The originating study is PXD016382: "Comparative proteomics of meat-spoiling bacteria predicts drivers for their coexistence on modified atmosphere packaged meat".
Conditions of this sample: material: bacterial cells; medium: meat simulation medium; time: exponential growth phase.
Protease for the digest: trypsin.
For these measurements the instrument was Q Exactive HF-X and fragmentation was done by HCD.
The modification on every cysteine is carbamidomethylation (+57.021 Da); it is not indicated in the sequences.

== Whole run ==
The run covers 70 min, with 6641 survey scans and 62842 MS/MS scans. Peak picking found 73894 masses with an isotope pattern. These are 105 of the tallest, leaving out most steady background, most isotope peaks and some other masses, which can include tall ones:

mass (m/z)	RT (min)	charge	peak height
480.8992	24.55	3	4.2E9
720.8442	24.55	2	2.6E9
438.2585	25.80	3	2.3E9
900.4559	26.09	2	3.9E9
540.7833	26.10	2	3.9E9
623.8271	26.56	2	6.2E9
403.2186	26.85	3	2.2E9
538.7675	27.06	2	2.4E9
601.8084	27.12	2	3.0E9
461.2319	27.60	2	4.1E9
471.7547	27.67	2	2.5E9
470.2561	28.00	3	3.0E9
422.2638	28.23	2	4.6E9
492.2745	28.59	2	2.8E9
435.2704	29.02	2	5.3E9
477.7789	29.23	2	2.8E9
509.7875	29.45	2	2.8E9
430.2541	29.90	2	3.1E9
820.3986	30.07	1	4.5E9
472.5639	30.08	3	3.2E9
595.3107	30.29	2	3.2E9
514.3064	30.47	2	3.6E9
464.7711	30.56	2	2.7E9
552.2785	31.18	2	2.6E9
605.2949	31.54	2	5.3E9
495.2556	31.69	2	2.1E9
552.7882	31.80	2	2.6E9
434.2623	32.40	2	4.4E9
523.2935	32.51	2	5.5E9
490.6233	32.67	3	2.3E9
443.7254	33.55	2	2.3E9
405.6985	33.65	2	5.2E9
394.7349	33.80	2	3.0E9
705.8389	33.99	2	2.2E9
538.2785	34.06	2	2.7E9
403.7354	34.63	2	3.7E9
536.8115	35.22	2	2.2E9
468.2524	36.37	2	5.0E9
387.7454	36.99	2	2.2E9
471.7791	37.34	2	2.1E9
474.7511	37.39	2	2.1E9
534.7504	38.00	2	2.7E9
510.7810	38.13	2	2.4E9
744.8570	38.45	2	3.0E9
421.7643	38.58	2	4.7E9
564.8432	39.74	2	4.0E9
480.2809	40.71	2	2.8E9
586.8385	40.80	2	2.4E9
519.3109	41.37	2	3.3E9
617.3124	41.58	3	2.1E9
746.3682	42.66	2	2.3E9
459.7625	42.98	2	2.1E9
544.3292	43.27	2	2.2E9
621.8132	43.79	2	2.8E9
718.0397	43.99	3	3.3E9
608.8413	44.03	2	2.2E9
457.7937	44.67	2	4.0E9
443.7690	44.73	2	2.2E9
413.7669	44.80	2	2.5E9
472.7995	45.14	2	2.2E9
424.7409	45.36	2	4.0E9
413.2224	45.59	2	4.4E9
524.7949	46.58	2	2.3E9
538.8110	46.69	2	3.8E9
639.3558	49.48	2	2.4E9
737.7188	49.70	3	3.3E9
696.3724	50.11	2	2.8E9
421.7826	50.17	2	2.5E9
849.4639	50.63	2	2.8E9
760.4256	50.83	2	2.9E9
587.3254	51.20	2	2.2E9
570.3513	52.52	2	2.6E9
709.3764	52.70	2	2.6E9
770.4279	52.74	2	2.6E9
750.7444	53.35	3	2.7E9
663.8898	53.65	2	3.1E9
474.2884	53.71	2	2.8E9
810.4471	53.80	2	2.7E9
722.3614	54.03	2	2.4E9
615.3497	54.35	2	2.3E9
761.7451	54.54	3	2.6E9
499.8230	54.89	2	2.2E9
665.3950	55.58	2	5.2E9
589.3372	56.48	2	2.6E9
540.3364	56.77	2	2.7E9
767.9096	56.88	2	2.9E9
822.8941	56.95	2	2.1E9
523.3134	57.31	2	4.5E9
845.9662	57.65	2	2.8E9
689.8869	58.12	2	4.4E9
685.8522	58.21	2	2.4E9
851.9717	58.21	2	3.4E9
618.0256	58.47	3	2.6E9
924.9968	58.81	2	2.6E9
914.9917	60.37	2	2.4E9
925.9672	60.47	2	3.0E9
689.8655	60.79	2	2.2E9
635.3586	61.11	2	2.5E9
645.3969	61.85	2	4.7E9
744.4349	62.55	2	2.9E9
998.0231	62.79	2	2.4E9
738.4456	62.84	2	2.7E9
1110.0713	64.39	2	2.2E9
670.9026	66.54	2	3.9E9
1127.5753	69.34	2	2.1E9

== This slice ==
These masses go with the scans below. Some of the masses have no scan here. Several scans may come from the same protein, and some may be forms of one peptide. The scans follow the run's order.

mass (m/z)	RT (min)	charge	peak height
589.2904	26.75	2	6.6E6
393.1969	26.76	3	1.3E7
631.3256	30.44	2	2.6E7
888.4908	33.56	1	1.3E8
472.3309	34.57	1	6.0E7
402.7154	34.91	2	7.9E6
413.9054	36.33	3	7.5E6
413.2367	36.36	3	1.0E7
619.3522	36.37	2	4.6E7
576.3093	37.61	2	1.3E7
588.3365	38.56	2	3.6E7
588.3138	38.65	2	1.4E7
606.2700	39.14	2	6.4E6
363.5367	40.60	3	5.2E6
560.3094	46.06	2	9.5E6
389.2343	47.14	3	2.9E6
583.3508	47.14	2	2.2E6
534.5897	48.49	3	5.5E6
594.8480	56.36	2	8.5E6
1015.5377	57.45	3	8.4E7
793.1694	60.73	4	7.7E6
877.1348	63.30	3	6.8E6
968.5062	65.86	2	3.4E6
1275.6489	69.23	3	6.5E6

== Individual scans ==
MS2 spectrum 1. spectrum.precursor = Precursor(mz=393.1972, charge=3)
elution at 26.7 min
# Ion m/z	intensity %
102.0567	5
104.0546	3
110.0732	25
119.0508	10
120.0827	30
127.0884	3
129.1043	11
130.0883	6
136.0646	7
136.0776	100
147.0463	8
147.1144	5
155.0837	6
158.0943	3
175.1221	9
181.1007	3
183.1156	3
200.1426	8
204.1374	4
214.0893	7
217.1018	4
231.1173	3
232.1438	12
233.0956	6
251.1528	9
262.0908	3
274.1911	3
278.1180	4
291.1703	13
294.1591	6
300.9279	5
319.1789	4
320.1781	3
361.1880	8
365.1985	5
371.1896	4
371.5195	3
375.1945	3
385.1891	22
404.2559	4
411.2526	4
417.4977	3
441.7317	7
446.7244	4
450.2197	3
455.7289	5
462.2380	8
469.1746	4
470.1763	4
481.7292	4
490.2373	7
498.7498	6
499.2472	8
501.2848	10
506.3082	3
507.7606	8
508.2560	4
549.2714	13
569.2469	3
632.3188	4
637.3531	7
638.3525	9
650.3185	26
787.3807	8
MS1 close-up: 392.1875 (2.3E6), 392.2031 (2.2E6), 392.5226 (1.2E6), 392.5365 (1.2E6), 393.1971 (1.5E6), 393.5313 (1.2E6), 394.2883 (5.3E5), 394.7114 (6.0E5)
Sequences that fit:
1) YNLHTSTEGR (99%)
Labelled peaks:
m/z 102.0567: immonium E
m/z 110.0732: immonium H
m/z 136.0776: immonium Y
m/z 158.0943: y1-NH3+
m/z 175.1221: y1+
m/z 181.1007: y3++
m/z 232.1438: y2+
m/z 251.1528: LH internal
m/z 278.1180: b2+
m/z 361.1880: y3+
m/z 365.1985: NLH internal
m/z 385.1891: y7-H2O++
m/z 441.7317: y8-H2O++
m/z 462.2380: y4+
m/z 498.7498: y9-H2O++
m/z 499.2472: y9-NH3++
m/z 507.7606: y9++
m/z 549.2714: y5+
m/z 650.3185: y6+
m/z 787.3807: y7+

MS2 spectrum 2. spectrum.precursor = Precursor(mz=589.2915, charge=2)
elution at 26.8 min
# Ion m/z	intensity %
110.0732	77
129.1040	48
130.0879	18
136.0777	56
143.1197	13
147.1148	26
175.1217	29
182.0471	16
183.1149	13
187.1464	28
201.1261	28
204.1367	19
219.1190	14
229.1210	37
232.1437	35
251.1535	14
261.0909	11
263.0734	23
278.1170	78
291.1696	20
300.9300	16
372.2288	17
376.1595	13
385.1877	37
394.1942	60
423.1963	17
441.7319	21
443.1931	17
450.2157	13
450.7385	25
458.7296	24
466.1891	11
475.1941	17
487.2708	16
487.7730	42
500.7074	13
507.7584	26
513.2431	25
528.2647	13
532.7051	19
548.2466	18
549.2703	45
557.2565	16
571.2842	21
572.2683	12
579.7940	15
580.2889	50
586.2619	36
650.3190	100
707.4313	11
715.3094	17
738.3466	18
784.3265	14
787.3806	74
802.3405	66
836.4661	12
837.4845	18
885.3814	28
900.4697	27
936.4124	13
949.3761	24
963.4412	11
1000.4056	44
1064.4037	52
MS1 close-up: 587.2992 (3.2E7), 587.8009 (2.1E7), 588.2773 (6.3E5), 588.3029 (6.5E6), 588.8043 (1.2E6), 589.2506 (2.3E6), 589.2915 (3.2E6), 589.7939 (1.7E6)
The same neutral mass as scan 1, in a different charge state and at about the same time. Recurring here: scan 1's b2+, y1+, y2+, y5+, y6+, y7+ and y9++.
Sequences that fit:
1) YNLHTSTEGR (99%)
Labelled peaks:
m/z 110.0732: immonium H
m/z 136.0777: immonium Y
m/z 175.1217: y1+
m/z 232.1437: y2+
m/z 251.1535: LH internal
m/z 261.0909: b2-NH3+
m/z 278.1170: b2+
m/z 385.1877: y7-H2O++
m/z 394.1942: y7++
m/z 441.7319: y8-H2O++
m/z 450.7385: y8++
m/z 507.7584: y9++
m/z 528.2647: b4+
m/z 549.2703: y5+
m/z 580.2889: parent-H2O++
m/z 650.3190: y6+
m/z 787.3806: y7+
m/z 900.4697: y8+
Probable second peptide in the scan: IDM[+15.9949]SEYM[+15.9949]EK [z=2] - y1+ 147.1148, b2+ 229.1210, b3+ 376.1595, y3+ 423.1963, y4+ 586.2619, y5+ 715.3094, y6+ 802.3405, y7+ 949.3761, y8+ 1064.4037

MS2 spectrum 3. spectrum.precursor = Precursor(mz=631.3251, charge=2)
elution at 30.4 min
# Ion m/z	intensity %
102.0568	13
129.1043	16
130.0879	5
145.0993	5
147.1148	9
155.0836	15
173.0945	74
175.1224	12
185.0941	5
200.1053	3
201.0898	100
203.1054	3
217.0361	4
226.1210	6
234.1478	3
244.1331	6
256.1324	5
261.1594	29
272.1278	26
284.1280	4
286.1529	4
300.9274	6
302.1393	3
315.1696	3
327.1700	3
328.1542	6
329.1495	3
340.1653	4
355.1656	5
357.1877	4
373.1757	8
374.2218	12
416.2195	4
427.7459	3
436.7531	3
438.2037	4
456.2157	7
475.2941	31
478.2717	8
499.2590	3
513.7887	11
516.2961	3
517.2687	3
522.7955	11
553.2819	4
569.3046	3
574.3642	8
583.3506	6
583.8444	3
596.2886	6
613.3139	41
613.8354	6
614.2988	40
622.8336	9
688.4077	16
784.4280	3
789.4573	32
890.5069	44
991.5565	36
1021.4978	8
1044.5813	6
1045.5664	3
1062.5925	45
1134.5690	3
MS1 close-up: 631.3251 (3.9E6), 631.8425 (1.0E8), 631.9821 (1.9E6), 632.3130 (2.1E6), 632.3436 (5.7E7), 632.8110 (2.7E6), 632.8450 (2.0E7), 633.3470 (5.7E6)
Sequences that fit: none found

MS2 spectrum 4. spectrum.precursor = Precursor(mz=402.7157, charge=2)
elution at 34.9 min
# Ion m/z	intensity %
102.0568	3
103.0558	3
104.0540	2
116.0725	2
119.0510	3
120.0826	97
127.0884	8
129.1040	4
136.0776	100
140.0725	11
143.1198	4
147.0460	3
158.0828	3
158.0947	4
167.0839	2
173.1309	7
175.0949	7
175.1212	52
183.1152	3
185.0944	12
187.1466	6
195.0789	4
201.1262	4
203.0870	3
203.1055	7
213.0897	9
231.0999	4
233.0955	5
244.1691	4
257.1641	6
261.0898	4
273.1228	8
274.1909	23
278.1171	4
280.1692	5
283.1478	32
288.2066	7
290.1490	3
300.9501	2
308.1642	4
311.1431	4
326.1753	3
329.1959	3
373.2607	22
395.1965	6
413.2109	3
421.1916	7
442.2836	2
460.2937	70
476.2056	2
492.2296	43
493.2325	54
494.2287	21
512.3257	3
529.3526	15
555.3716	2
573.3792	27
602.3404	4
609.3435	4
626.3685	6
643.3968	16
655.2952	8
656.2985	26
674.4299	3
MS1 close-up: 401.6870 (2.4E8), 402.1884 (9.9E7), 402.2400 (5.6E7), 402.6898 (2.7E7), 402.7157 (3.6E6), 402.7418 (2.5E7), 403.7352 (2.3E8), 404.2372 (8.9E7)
Sequences that fit:
1) AMMLNPK (60%)
Labelled peaks:
m/z 104.0540: immonium M
m/z 129.1040: y1-H2O+
m/z 203.0870: b2+
m/z 244.1691: y2+
m/z 602.3404: y5+

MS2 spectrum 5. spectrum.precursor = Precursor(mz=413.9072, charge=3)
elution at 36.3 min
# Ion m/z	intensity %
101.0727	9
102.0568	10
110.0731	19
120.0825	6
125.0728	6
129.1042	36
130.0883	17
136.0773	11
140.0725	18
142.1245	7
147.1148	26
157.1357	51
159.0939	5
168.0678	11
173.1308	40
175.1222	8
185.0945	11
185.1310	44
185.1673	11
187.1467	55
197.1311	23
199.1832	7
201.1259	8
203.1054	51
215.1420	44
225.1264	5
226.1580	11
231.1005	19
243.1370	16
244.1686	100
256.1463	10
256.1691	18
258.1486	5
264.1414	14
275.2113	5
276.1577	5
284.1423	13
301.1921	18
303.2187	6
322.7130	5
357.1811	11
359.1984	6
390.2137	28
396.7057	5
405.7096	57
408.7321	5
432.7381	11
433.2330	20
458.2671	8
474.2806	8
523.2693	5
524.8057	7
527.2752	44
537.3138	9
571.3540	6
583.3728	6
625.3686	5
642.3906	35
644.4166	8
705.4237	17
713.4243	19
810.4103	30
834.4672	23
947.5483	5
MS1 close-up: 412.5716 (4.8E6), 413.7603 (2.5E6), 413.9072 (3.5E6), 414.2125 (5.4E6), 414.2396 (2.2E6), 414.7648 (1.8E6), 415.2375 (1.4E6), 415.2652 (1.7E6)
Sequences that fit:
1) ELIQEHVIEK as its M+2 isotope (45%)
Labelled peaks:
m/z 102.0568: a1+
m/z 110.0731: immonium H
m/z 130.0883: y1-NH3+
m/z 147.1148: y1+
m/z 215.1420: a2+
m/z 225.1264: b2-H2O+
m/z 243.1370: b2+
m/z 258.1486: y2-H2O+
m/z 276.1577: y2+
m/z 432.7381: y7-H2O++
m/z 433.2330: y7-NH3++
m/z 625.3686: y5+

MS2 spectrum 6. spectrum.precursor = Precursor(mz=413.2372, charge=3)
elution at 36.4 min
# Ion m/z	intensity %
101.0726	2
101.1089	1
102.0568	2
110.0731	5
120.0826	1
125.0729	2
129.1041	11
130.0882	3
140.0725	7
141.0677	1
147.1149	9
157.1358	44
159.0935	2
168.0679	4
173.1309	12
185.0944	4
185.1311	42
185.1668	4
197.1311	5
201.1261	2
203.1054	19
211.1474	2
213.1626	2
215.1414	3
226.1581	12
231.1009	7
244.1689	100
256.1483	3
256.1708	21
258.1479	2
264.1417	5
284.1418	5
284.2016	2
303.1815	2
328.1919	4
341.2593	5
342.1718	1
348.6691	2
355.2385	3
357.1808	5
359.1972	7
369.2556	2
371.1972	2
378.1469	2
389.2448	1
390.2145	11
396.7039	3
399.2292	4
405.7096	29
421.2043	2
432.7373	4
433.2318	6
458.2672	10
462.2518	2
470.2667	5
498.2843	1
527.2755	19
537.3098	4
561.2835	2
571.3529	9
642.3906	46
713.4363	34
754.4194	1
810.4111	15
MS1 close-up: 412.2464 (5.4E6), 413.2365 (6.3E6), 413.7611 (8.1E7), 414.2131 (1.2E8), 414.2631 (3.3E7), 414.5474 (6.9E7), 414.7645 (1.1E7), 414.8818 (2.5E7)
Sequences that fit:
1) ELIQEHVIEK (90%)
Labelled peaks:
m/z 102.0568: a1+
m/z 110.0731: immonium H
m/z 130.0882: y1-NH3+
m/z 147.1149: y1+
m/z 215.1414: a2+
m/z 258.1479: y2-H2O+
m/z 389.2448: y3+
m/z 432.7373: y7-H2O++
m/z 433.2318: y7-NH3++
m/z 498.2843: y8++
m/z 754.4194: y6+

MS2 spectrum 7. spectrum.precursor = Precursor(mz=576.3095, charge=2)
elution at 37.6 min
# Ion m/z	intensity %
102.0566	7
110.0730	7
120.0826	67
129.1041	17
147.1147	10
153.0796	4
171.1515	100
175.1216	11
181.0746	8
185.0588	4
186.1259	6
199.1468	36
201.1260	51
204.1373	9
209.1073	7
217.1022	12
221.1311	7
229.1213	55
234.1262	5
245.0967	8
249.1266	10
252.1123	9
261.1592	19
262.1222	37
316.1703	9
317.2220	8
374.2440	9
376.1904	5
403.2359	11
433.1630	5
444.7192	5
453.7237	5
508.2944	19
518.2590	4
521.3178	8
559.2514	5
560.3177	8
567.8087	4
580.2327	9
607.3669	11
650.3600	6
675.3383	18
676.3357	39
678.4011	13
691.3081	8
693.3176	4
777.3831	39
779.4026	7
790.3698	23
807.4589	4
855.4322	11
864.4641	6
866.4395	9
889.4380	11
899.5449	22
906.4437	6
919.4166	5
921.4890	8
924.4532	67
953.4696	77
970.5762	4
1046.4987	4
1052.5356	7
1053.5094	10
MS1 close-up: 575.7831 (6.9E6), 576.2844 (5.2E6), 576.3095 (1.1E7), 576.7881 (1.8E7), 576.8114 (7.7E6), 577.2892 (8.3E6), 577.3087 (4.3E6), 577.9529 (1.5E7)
Sequences that fit:
1) VVSSEEFINK (99%)
Labelled peaks:
m/z 102.0566: immonium E
m/z 120.0826: immonium F
m/z 129.1041: y1-H2O+
m/z 147.1147: y1+
m/z 171.1515: a2+
m/z 199.1468: b2+
m/z 261.1592: y2+
m/z 374.2440: y3+
m/z 433.1630: SSEE internal
m/z 518.2590: y9-NH3++
m/z 521.3178: y4+
m/z 650.3600: y5+
m/z 779.4026: y6+
m/z 866.4395: y7+
m/z 953.4696: y8+
m/z 1052.5356: y9+
Probable second peptide in the scan: VEFTTGDVER [z=2] - y1+ 175.1216, b2+ 229.1213, b3+ 376.1904, y3+ 403.2359, y6+ 676.3357, y7+ 777.3831, y8+ 924.4532

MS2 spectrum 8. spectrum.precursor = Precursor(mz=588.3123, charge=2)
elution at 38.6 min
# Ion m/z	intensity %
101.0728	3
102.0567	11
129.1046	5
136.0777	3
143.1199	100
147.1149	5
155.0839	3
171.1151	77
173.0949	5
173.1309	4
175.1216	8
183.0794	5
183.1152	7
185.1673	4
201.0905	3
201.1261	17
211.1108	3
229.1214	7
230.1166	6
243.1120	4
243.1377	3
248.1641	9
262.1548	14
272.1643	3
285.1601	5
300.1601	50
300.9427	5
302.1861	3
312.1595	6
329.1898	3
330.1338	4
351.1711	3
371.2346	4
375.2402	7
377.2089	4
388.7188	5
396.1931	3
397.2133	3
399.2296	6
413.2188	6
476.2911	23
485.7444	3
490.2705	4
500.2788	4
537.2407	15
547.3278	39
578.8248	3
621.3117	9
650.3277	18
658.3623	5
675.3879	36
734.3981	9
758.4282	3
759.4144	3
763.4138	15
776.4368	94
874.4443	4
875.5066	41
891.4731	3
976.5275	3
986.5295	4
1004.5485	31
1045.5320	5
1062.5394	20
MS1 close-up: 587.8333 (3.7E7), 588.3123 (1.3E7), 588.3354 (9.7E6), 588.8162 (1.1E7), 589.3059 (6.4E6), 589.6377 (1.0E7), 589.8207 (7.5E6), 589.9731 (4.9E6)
Sequences that fit:
1) IGNQLLCETK (90%)
Labelled peaks:
m/z 101.0728: immonium Q
m/z 102.0567: immonium E
m/z 129.1046: y1-H2O+
m/z 143.1199: a2+
m/z 147.1149: y1+
m/z 171.1151: b2+
m/z 248.1641: y2+
m/z 285.1601: b3+
m/z 377.2089: y3+
m/z 396.1931: b4-NH3+
m/z 413.2188: b4+
m/z 537.2407: y4+
m/z 650.3277: y5+
m/z 763.4138: y6+
m/z 874.4443: y7-NH3+
m/z 891.4731: y7+
m/z 1062.5394: y9+
Probable second peptide in the scan: EAEIIMSAGQK [z=2] - b2+ 201.0905, b3+ 330.1338, y5+ 490.2705, y6+ 621.3117, y7+ 734.3981, y9+ 976.5275

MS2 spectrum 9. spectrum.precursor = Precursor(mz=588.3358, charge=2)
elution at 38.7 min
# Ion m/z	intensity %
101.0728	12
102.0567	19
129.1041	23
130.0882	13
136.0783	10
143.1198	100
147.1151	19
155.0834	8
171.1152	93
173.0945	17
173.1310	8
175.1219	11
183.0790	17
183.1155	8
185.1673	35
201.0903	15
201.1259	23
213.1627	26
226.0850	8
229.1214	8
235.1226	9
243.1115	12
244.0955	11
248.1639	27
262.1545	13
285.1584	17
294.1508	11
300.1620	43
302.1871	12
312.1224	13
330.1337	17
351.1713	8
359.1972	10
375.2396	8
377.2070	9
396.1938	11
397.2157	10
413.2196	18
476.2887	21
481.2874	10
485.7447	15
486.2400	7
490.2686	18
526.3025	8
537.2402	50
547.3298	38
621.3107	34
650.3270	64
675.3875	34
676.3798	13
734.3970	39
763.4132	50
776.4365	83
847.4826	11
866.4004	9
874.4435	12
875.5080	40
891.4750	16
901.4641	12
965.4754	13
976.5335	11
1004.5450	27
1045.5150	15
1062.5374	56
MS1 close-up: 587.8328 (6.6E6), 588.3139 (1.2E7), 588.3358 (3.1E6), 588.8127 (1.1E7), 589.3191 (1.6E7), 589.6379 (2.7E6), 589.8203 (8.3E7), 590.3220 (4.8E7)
Sequences that fit:
1) GIEVTQATISR as its M+1 isotope (99%)
Labelled peaks:
m/z 101.0728: immonium Q
m/z 102.0567: immonium E
m/z 143.1198: a2+
m/z 171.1152: b2+
m/z 175.1219: y1+
m/z 262.1545: y2+
m/z 300.1620: b3+
m/z 375.2396: y3+
m/z 476.2887: y4+
m/z 547.3298: y5+
m/z 675.3875: y6+
m/z 776.4365: y7+
m/z 875.5080: y8+
m/z 1004.5450: y9+

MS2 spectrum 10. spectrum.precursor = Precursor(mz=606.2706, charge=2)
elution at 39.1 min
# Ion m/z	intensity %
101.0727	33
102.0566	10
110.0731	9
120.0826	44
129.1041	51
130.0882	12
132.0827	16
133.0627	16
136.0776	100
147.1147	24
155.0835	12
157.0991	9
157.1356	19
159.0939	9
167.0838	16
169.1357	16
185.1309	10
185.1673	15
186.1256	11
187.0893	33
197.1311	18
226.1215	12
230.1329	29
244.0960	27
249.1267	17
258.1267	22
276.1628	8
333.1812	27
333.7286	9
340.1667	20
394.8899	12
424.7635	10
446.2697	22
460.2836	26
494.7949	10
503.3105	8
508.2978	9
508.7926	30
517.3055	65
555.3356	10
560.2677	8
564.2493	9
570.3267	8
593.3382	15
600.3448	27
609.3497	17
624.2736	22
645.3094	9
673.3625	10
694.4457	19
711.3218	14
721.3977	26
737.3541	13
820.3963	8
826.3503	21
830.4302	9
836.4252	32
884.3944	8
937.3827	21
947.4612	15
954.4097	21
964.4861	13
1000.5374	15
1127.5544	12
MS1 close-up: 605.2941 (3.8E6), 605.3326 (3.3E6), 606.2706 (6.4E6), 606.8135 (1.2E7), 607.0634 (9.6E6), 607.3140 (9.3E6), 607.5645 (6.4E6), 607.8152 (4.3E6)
Sequences that fit:
1) AWQDFCQEK (99%)
Labelled peaks:
m/z 101.0727: immonium Q
m/z 102.0566: immonium E
m/z 120.0826: immonium F
m/z 129.1041: y1-H2O+
m/z 130.0882: y1-NH3+
m/z 147.1147: y1+
m/z 159.0939: immonium W
m/z 230.1329: a2+
m/z 258.1267: b2+
m/z 564.2493: y4+
m/z 711.3218: y5+
m/z 826.3503: y6+
m/z 937.3827: y7-NH3+
m/z 954.4097: y7+
Probable second peptide in the scan: KCNELGKPVITATQM[+15.9949]LDSM[+15.9949]QK [z=4] - y5+ 624.2736, b5+ 645.3094, y6+ 737.3541, b7+ 830.4302, y7+ 884.3944

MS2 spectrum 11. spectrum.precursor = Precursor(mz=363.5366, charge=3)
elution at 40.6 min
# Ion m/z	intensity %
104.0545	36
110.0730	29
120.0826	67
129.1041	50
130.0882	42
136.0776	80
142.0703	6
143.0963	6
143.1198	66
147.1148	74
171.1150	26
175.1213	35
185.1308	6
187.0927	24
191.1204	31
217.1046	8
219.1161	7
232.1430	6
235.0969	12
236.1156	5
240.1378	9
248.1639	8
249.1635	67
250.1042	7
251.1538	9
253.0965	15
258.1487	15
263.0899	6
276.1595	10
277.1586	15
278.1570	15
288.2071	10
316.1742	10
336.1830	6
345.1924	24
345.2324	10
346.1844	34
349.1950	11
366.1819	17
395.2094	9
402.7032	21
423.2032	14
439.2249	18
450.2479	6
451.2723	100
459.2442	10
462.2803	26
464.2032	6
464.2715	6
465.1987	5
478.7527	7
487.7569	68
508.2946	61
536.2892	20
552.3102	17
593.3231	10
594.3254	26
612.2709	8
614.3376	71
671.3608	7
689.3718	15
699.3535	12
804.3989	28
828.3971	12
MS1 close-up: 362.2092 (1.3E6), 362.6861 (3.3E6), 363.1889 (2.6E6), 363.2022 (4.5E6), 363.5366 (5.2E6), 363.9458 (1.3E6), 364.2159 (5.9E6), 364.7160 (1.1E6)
Sequences that fit:
1) LGLDHLYEK as its M+1 isotope (99%)
Labelled peaks:
m/z 110.0730: immonium H
m/z 129.1041: y1-H2O+
m/z 130.0882: y1-NH3+
m/z 136.0776: immonium Y
m/z 143.1198: a2+
m/z 147.1148: y1+
m/z 171.1150: b2+
m/z 258.1487: y2-H2O+
m/z 276.1595: y2+
m/z 336.1830: y5-H2O++
m/z 345.1924: y5++
m/z 366.1819: LDH internal
m/z 402.7032: y6++
m/z 423.2032: GLDH internal
m/z 439.2249: y3+
m/z 459.2442: y7++
m/z 478.7527: y8-H2O++
m/z 487.7569: y8++
m/z 508.2946: a5+
m/z 536.2892: b5+
m/z 552.3102: y4+
m/z 671.3608: y5-H2O+
m/z 689.3718: y5+
m/z 804.3989: y6+

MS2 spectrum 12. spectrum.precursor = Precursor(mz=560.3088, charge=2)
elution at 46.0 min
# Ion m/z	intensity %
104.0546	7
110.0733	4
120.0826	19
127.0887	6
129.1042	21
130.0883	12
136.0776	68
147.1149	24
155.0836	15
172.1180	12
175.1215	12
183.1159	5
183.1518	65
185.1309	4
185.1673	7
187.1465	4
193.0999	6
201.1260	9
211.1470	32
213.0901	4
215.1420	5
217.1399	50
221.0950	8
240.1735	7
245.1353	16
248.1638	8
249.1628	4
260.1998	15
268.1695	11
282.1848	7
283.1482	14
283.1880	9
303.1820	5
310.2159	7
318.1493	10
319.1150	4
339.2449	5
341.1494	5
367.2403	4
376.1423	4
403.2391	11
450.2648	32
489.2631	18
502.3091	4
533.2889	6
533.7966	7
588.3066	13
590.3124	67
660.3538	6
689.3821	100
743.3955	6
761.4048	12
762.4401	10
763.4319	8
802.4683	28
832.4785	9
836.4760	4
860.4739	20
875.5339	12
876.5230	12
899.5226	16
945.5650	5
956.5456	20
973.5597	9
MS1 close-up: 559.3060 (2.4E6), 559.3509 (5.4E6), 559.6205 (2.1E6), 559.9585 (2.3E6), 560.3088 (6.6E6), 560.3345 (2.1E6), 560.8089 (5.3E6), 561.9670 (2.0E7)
Sequences that fit:
1) YGPIVTWQR (99%)
Labelled peaks:
m/z 127.0887: GP-CO internal
m/z 136.0776: immonium Y
m/z 155.0836: GP internal
m/z 175.1215: y1+
m/z 183.1159: VT-H2O internal
m/z 183.1518: PI-CO internal
m/z 193.0999: a2+
m/z 201.1260: VT internal
m/z 211.1470: PI internal
m/z 221.0950: b2+
m/z 268.1695: GPI internal
m/z 303.1820: y2+
m/z 310.2159: PIV internal
m/z 318.1493: b3+
m/z 367.2403: GPIV internal
m/z 450.2648: y7++
m/z 489.2631: y3+
m/z 590.3124: y4+
m/z 689.3821: y5+
m/z 802.4683: y6+
m/z 899.5226: y7+
m/z 956.5456: y8+
Probable second peptide in the scan: RNIFETVIK [z=2] - y1+ 147.1149, y2+ 260.1998, b5+ 660.3538, b6+ 761.4048, b7+ 860.4739, b8+ 973.5597

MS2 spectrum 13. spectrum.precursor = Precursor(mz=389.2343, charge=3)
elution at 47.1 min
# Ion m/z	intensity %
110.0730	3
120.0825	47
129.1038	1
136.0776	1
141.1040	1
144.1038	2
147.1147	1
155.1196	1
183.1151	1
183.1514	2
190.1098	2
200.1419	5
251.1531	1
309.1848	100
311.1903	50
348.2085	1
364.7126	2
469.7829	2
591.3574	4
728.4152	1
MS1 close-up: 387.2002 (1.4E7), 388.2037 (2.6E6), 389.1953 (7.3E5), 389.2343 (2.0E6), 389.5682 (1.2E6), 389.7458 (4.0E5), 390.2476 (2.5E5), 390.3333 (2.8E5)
Sequences that fit:
1) NLPLHPLSFK (90%)
Labelled peaks:
m/z 110.0730: immonium H
m/z 120.0825: immonium F
m/z 129.1038: y1-H2O+
m/z 147.1147: y1+
m/z 200.1419: a2+
m/z 348.2085: PLH internal
m/z 364.7126: y6++
m/z 469.7829: y8++
m/z 591.3574: y5+
m/z 728.4152: y6+

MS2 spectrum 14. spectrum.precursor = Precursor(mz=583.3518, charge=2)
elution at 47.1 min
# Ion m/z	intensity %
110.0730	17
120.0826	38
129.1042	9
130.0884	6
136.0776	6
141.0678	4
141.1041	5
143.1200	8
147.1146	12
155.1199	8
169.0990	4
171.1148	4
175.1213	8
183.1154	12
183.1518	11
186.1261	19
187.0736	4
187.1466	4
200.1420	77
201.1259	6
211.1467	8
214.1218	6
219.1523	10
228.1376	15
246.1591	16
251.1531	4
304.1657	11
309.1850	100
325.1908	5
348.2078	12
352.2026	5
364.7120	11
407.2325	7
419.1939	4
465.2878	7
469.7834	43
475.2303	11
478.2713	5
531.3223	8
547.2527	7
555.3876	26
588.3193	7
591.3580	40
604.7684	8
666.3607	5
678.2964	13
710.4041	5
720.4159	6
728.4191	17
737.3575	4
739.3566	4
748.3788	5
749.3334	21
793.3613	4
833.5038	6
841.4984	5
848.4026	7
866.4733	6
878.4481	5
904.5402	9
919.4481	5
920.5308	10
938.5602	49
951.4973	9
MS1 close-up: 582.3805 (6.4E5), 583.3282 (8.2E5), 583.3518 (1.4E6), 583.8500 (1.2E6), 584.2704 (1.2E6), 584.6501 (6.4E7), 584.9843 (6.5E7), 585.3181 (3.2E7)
Same neutral mass as scan 13, in a different charge state and at about the same time. Recurring here: that scan's y1+, y5+, y6+, y6++ and y8++.
Sequences that fit:
1) NLPLHPLSFK (90%)
Labelled peaks:
m/z 110.0730: immonium H
m/z 120.0826: immonium F
m/z 129.1042: y1-H2O+
m/z 130.0884: y1-NH3+
m/z 147.1146: y1+
m/z 183.1154: LS-H2O internal
m/z 183.1518: LP-CO internal
m/z 200.1420: a2+
m/z 201.1259: LS internal
m/z 211.1467: LP internal
m/z 228.1376: b2+
m/z 251.1531: LH internal
m/z 325.1908: b3+
m/z 348.2078: PLH internal
m/z 364.7120: y6++
m/z 469.7834: y8++
m/z 591.3580: y5+
m/z 710.4041: y6-H2O+
m/z 728.4191: y6+
m/z 841.4984: y7+
m/z 938.5602: y8+

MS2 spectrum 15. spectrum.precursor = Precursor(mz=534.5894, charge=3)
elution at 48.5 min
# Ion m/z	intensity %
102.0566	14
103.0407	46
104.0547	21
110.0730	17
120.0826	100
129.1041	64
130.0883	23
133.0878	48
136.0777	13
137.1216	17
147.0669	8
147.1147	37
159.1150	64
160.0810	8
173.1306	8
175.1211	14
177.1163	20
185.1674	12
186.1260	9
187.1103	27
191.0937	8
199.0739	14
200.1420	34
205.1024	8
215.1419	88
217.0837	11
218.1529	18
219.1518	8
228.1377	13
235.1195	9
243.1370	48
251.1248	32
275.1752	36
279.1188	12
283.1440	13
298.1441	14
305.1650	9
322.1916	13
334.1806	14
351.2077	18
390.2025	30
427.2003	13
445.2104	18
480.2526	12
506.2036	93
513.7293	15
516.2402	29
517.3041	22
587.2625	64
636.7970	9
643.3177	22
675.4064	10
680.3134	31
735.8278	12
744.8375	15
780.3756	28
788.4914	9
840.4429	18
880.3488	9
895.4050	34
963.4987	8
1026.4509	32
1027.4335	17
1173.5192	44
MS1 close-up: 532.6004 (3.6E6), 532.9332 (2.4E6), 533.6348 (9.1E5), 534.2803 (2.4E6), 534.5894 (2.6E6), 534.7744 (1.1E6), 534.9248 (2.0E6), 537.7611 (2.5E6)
Sequences that fit:
1) IESVFMDHYEGFK (99%)
Labelled peaks:
m/z 102.0566: immonium E
m/z 104.0547: immonium M
m/z 110.0730: immonium H
m/z 120.0826: immonium F
m/z 129.1041: y1-H2O+
m/z 130.0883: y1-NH3+
m/z 136.0777: immonium Y
m/z 147.1147: y1+
m/z 159.1150: SV-CO internal
m/z 187.1103: SV internal
m/z 199.0739: ES-H2O internal
m/z 215.1419: a2+
m/z 217.0837: ES internal
m/z 243.1370: b2+
m/z 251.1248: FM-CO internal
m/z 279.1188: FM internal
m/z 334.1806: y3-NH3+
m/z 351.2077: y3+
m/z 480.2526: y4+
m/z 513.7293: y8++
m/z 587.2625: y9++
m/z 636.7970: y10++
m/z 643.3177: y5+
m/z 680.3134: y11++
m/z 735.8278: y12-H2O++
m/z 744.8375: y12++
m/z 780.3756: y6+
m/z 895.4050: y7+
m/z 1026.4509: y8+
m/z 1173.5192: y9+

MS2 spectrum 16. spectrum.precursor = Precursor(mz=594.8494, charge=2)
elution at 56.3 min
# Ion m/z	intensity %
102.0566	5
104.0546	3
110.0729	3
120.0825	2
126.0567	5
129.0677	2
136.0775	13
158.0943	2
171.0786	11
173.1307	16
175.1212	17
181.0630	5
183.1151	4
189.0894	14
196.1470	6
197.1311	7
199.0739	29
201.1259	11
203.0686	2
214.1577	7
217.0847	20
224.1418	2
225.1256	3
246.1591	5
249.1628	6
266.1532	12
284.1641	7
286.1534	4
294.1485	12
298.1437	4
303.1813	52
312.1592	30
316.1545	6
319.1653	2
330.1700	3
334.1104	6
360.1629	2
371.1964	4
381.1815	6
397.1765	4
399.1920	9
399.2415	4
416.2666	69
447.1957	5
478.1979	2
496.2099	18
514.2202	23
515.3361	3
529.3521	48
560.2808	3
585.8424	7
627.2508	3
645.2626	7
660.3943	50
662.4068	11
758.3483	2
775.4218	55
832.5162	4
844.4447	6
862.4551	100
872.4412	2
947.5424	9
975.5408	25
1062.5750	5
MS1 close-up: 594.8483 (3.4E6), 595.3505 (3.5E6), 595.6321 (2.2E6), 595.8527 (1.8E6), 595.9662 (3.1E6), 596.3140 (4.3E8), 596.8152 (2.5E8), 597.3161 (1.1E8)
Sequences that fit:
1) QIDGIFQIVR (90%)
Labelled peaks:
m/z 120.0825: immonium F
m/z 158.0943: y1-NH3+
m/z 175.1212: y1+
m/z 214.1577: a2+
m/z 224.1418: b2-H2O+
m/z 225.1256: b2-NH3+
m/z 397.1765: b4-NH3+
m/z 515.3361: y4+
m/z 585.8424: parent-H2O++
m/z 662.4068: y5+
m/z 832.5162: y7+
m/z 947.5424: y8+

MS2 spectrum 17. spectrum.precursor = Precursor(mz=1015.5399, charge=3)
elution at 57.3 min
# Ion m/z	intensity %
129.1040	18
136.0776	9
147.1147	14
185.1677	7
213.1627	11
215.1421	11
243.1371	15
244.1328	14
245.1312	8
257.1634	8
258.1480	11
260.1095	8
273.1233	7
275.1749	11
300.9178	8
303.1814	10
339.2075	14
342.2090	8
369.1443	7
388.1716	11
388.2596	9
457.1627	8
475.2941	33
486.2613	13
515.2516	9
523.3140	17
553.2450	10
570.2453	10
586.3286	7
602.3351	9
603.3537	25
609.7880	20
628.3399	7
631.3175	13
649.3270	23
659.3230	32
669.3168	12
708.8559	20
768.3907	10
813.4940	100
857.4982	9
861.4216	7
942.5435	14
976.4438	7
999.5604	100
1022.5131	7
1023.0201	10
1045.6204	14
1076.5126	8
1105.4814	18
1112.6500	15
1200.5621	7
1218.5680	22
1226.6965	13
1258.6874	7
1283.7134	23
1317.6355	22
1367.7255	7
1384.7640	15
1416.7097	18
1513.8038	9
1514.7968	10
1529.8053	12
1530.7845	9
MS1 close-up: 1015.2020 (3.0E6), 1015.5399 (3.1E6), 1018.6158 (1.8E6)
Sequences that fit: unassigned

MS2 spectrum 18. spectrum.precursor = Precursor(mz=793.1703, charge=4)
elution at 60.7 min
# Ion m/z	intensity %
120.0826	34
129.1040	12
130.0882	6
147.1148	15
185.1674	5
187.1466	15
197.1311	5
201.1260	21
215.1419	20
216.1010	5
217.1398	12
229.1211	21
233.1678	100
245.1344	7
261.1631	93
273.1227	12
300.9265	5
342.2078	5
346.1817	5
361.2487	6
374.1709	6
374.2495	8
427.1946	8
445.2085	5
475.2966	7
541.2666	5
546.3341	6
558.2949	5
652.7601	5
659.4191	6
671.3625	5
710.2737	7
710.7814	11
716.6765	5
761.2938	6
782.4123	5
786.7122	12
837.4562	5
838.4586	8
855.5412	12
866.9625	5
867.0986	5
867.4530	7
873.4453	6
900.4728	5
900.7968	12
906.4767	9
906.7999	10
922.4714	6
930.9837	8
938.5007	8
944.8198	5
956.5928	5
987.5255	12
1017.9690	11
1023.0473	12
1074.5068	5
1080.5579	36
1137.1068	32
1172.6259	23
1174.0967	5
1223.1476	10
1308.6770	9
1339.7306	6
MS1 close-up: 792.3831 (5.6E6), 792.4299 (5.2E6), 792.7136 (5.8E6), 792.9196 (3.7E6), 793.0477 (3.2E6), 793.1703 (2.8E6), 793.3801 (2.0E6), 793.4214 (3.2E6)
Sequences that fit: unidentified

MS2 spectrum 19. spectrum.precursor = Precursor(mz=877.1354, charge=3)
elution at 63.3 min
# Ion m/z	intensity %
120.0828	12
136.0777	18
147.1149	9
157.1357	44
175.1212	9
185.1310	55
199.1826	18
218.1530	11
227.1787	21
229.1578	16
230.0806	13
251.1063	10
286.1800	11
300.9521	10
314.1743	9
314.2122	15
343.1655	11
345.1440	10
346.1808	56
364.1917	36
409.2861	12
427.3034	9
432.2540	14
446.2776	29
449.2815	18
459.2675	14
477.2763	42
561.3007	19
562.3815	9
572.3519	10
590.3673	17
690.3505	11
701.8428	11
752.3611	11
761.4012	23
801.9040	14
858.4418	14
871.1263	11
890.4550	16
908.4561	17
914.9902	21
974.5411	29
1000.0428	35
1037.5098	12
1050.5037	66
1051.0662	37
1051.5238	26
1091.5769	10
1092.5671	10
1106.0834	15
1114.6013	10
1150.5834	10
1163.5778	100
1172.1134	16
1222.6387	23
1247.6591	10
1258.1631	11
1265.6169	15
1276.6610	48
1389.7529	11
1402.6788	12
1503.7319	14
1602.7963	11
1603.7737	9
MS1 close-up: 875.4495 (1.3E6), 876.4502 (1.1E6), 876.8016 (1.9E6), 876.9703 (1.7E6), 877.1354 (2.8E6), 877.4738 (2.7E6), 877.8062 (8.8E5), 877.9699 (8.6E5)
Sequences that fit:
1) IATDQTGILIVTHDLEFAEDIGTR as its M+1 isotope (99%)
Labelled peaks:
m/z 120.0828: immonium F
m/z 157.1357: a2+
m/z 175.1212: y1+
m/z 185.1310: b2+
m/z 199.1826: IL-CO internal
m/z 227.1787: IL internal
m/z 286.1800: b3+
m/z 314.2122: IVT internal
m/z 345.1440: TDQ internal
m/z 446.2776: y4+
m/z 561.3007: y5+
m/z 690.3505: y6+
m/z 701.8428: y12++
m/z 752.3611: y13++
m/z 801.9040: y14++
m/z 858.4418: y15++
m/z 871.1263: parent-NH3+++
m/z 890.4550: y8-H2O+
m/z 908.4561: y8+
m/z 914.9902: y16++
m/z 1000.0428: y18++
m/z 1037.5098: y9+
m/z 1106.0834: y20-NH3++
m/z 1114.6013: y20++
m/z 1150.5834: y10+
m/z 1172.1134: y21++
m/z 1222.6387: y22++
m/z 1258.1631: y23++
m/z 1265.6169: y11+
m/z 1402.6788: y12+
m/z 1503.7319: y13+
m/z 1602.7963: y14+

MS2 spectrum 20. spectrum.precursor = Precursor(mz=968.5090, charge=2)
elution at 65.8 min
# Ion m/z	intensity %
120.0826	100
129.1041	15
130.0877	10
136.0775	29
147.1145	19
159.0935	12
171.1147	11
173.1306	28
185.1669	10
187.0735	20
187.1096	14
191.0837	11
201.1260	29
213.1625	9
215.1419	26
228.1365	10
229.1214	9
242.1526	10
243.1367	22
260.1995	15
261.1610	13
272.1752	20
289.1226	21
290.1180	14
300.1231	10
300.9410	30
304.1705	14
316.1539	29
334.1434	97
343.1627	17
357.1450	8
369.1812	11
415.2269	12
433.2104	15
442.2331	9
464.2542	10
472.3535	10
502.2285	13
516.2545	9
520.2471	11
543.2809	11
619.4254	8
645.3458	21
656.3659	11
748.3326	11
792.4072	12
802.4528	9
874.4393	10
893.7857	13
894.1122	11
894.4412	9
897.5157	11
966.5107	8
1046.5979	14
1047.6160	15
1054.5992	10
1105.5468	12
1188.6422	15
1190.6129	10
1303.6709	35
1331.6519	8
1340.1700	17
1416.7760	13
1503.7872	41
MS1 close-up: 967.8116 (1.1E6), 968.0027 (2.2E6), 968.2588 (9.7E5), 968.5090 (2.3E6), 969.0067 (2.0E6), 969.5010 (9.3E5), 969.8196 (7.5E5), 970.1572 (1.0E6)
Sequences that fit:
1) DAFVSIDYQDYFLVLK (99%)
Labelled peaks:
m/z 120.0826: immonium F
m/z 129.1041: y1-H2O+
m/z 130.0877: y1-NH3+
m/z 136.0775: immonium Y
m/z 147.1145: y1+
m/z 173.1306: SI-CO internal
m/z 185.1669: LV-CO internal
m/z 187.0735: b2+
m/z 187.1096: VS internal
m/z 201.1260: SI internal
m/z 213.1625: LV internal
m/z 229.1214: ID internal
m/z 260.1995: y2+
m/z 261.1610: FL internal
m/z 316.1539: SID internal
m/z 334.1434: b3+
m/z 433.2104: b4+
m/z 472.3535: y4+
m/z 520.2471: b5+
m/z 619.4254: y5+
m/z 897.5157: y7+
m/z 1188.6422: y9+
m/z 1303.6709: y10+
m/z 1503.7872: y12+

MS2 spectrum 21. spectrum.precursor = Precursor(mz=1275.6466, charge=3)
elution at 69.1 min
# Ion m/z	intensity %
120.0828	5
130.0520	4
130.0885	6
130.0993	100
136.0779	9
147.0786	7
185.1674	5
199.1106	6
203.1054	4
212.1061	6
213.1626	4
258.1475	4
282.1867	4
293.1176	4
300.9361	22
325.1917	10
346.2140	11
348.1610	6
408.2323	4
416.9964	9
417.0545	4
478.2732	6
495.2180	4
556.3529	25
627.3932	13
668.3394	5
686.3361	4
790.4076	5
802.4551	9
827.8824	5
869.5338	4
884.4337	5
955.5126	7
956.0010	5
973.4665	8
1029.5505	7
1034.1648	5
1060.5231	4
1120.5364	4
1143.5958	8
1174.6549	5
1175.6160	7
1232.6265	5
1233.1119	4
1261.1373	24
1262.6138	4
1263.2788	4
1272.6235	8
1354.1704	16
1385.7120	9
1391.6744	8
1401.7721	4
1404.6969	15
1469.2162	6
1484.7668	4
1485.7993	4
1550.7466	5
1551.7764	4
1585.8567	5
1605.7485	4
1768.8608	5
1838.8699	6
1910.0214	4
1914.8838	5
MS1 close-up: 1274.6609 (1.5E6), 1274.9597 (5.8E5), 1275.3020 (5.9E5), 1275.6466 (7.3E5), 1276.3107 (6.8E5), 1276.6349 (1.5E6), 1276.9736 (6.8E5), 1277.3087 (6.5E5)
Sequences that fit:
1) AYHNSIGMVFQDYQLFPNLTVLENCLEAPIAQK as its M+1 isotope (85%)
2) AYHNSIGMVFQDYQLFPN[+0.9840]LTVLENCLEAPIAQK (5%)
A deamidated peptide is hard to tell from a heavier isotope of the unmodified one.
Labelled peaks (top candidate):
m/z 120.0828: immonium F
m/z 130.0885: y1-NH3+
m/z 136.0779: immonium Y
m/z 258.1475: y2-NH3+
m/z 282.1867: API internal
m/z 325.1917: PNL internal
m/z 346.2140: y3+
m/z 556.3529: y5+
m/z 627.3932: y6+
m/z 686.3361: b6+
m/z 827.8824: b14++
m/z 869.5338: y8+
m/z 884.4337: b15++
m/z 955.5126: y17++
m/z 973.4665: b9+
m/z 1029.5505: y9+
m/z 1120.5364: b10+
m/z 1143.5958: y10+
m/z 1272.6235: y11+
m/z 1385.7120: y12+
m/z 1469.2162: b25-H2O++
m/z 1484.7668: y13+
m/z 1585.8567: y14+
m/z 1910.0214: y17+
m/z 1914.8838: b16+

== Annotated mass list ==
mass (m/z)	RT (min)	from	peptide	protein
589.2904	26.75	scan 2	YNLHTSTEGR	LacI family DNA-binding transcriptional regulator (A0AAW9JPS0)
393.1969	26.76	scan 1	YNLHTSTEGR	LacI family DNA-binding transcriptional regulator (A0AAW9JPS0)
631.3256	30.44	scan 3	no label	-
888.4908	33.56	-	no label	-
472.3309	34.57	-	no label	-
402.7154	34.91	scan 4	AMMLNPK (uncertain)	ATP-binding cassette domain-containing protein (A0AAW9K370), if the peptide is right
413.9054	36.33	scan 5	ELIQEHVIEK as its M+2 isotope (only a guess)	argR, if the peptide is right
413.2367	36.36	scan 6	ELIQEHVIEK	argR
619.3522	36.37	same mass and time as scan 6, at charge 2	ELIQEHVIEK	argR
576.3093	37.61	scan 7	VVSSEEFINK	ATP-binding cassette domain-containing protein (A0AAW9K370)
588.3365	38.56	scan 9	GIEVTQATISR as its M+1 isotope	argR
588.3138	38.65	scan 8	IGNQLLCETK	ATP-binding cassette domain-containing protein (A0AAW9K370)
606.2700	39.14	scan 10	AWQDFCQEK	LacI family DNA-binding transcriptional regulator (A0AAW9JPS0)
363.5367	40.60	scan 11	LGLDHLYEK as its M+1 isotope	LacI family DNA-binding transcriptional regulator (A0AAW9JPS0)
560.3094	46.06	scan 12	YGPIVTWQR	LacI family DNA-binding transcriptional regulator (A0AAW9JPS0)
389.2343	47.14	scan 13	NLPLHPLSFK	LacI family DNA-binding transcriptional regulator (A0AAW9JPS0)
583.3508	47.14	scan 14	NLPLHPLSFK	LacI family DNA-binding transcriptional regulator (A0AAW9JPS0)
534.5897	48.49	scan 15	IESVFMDHYEGFK	LacI family DNA-binding transcriptional regulator (A0AAW9JPS0)
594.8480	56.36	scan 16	QIDGIFQIVR	LacI family DNA-binding transcriptional regulator (A0AAW9JPS0)
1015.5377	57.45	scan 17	no label	-
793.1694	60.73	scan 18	no label	-
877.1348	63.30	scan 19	IATDQTGILIVTHDLEFAEDIGTR as its M+1 isotope	ATP-binding cassette domain-containing protein (A0AAW9K370)
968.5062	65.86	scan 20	DAFVSIDYQDYFLVLK	argR
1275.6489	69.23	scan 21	AYHNSIGMVFQDYQLFPNLTVLENCLEAPIAQK as its M+1 isotope	ATP-binding cassette domain-containing protein (A0AAW9K370)

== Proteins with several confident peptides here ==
- Scans 1, 2, 10, 11, 12, 13, 14, 15 and 16: 7 peptides of LacI family DNA-binding transcriptional regulator (RAK27_02820, A0AAW9JPS0). These scans cover residues 114-123, 136-144, 150-171, 194-202, 213-222 and 306-315 of its 322 residues.
- Scans 6, 9 and 20: 3 peptides of Arginine repressor (argR, A0AAW9K503). These scans cover residues 12-21, 33-43 and 82-97 of its 149 residues. Scan 5 may belong here too.
- Scans 7, 8, 19 and 21: 4 peptides of ATP-binding cassette domain-containing protein (RAK27_16355, A0AAW9K370). These scans cover residues 61-70, 84-116 and 192-225 of its 225 residues. Scan 4 may belong here too.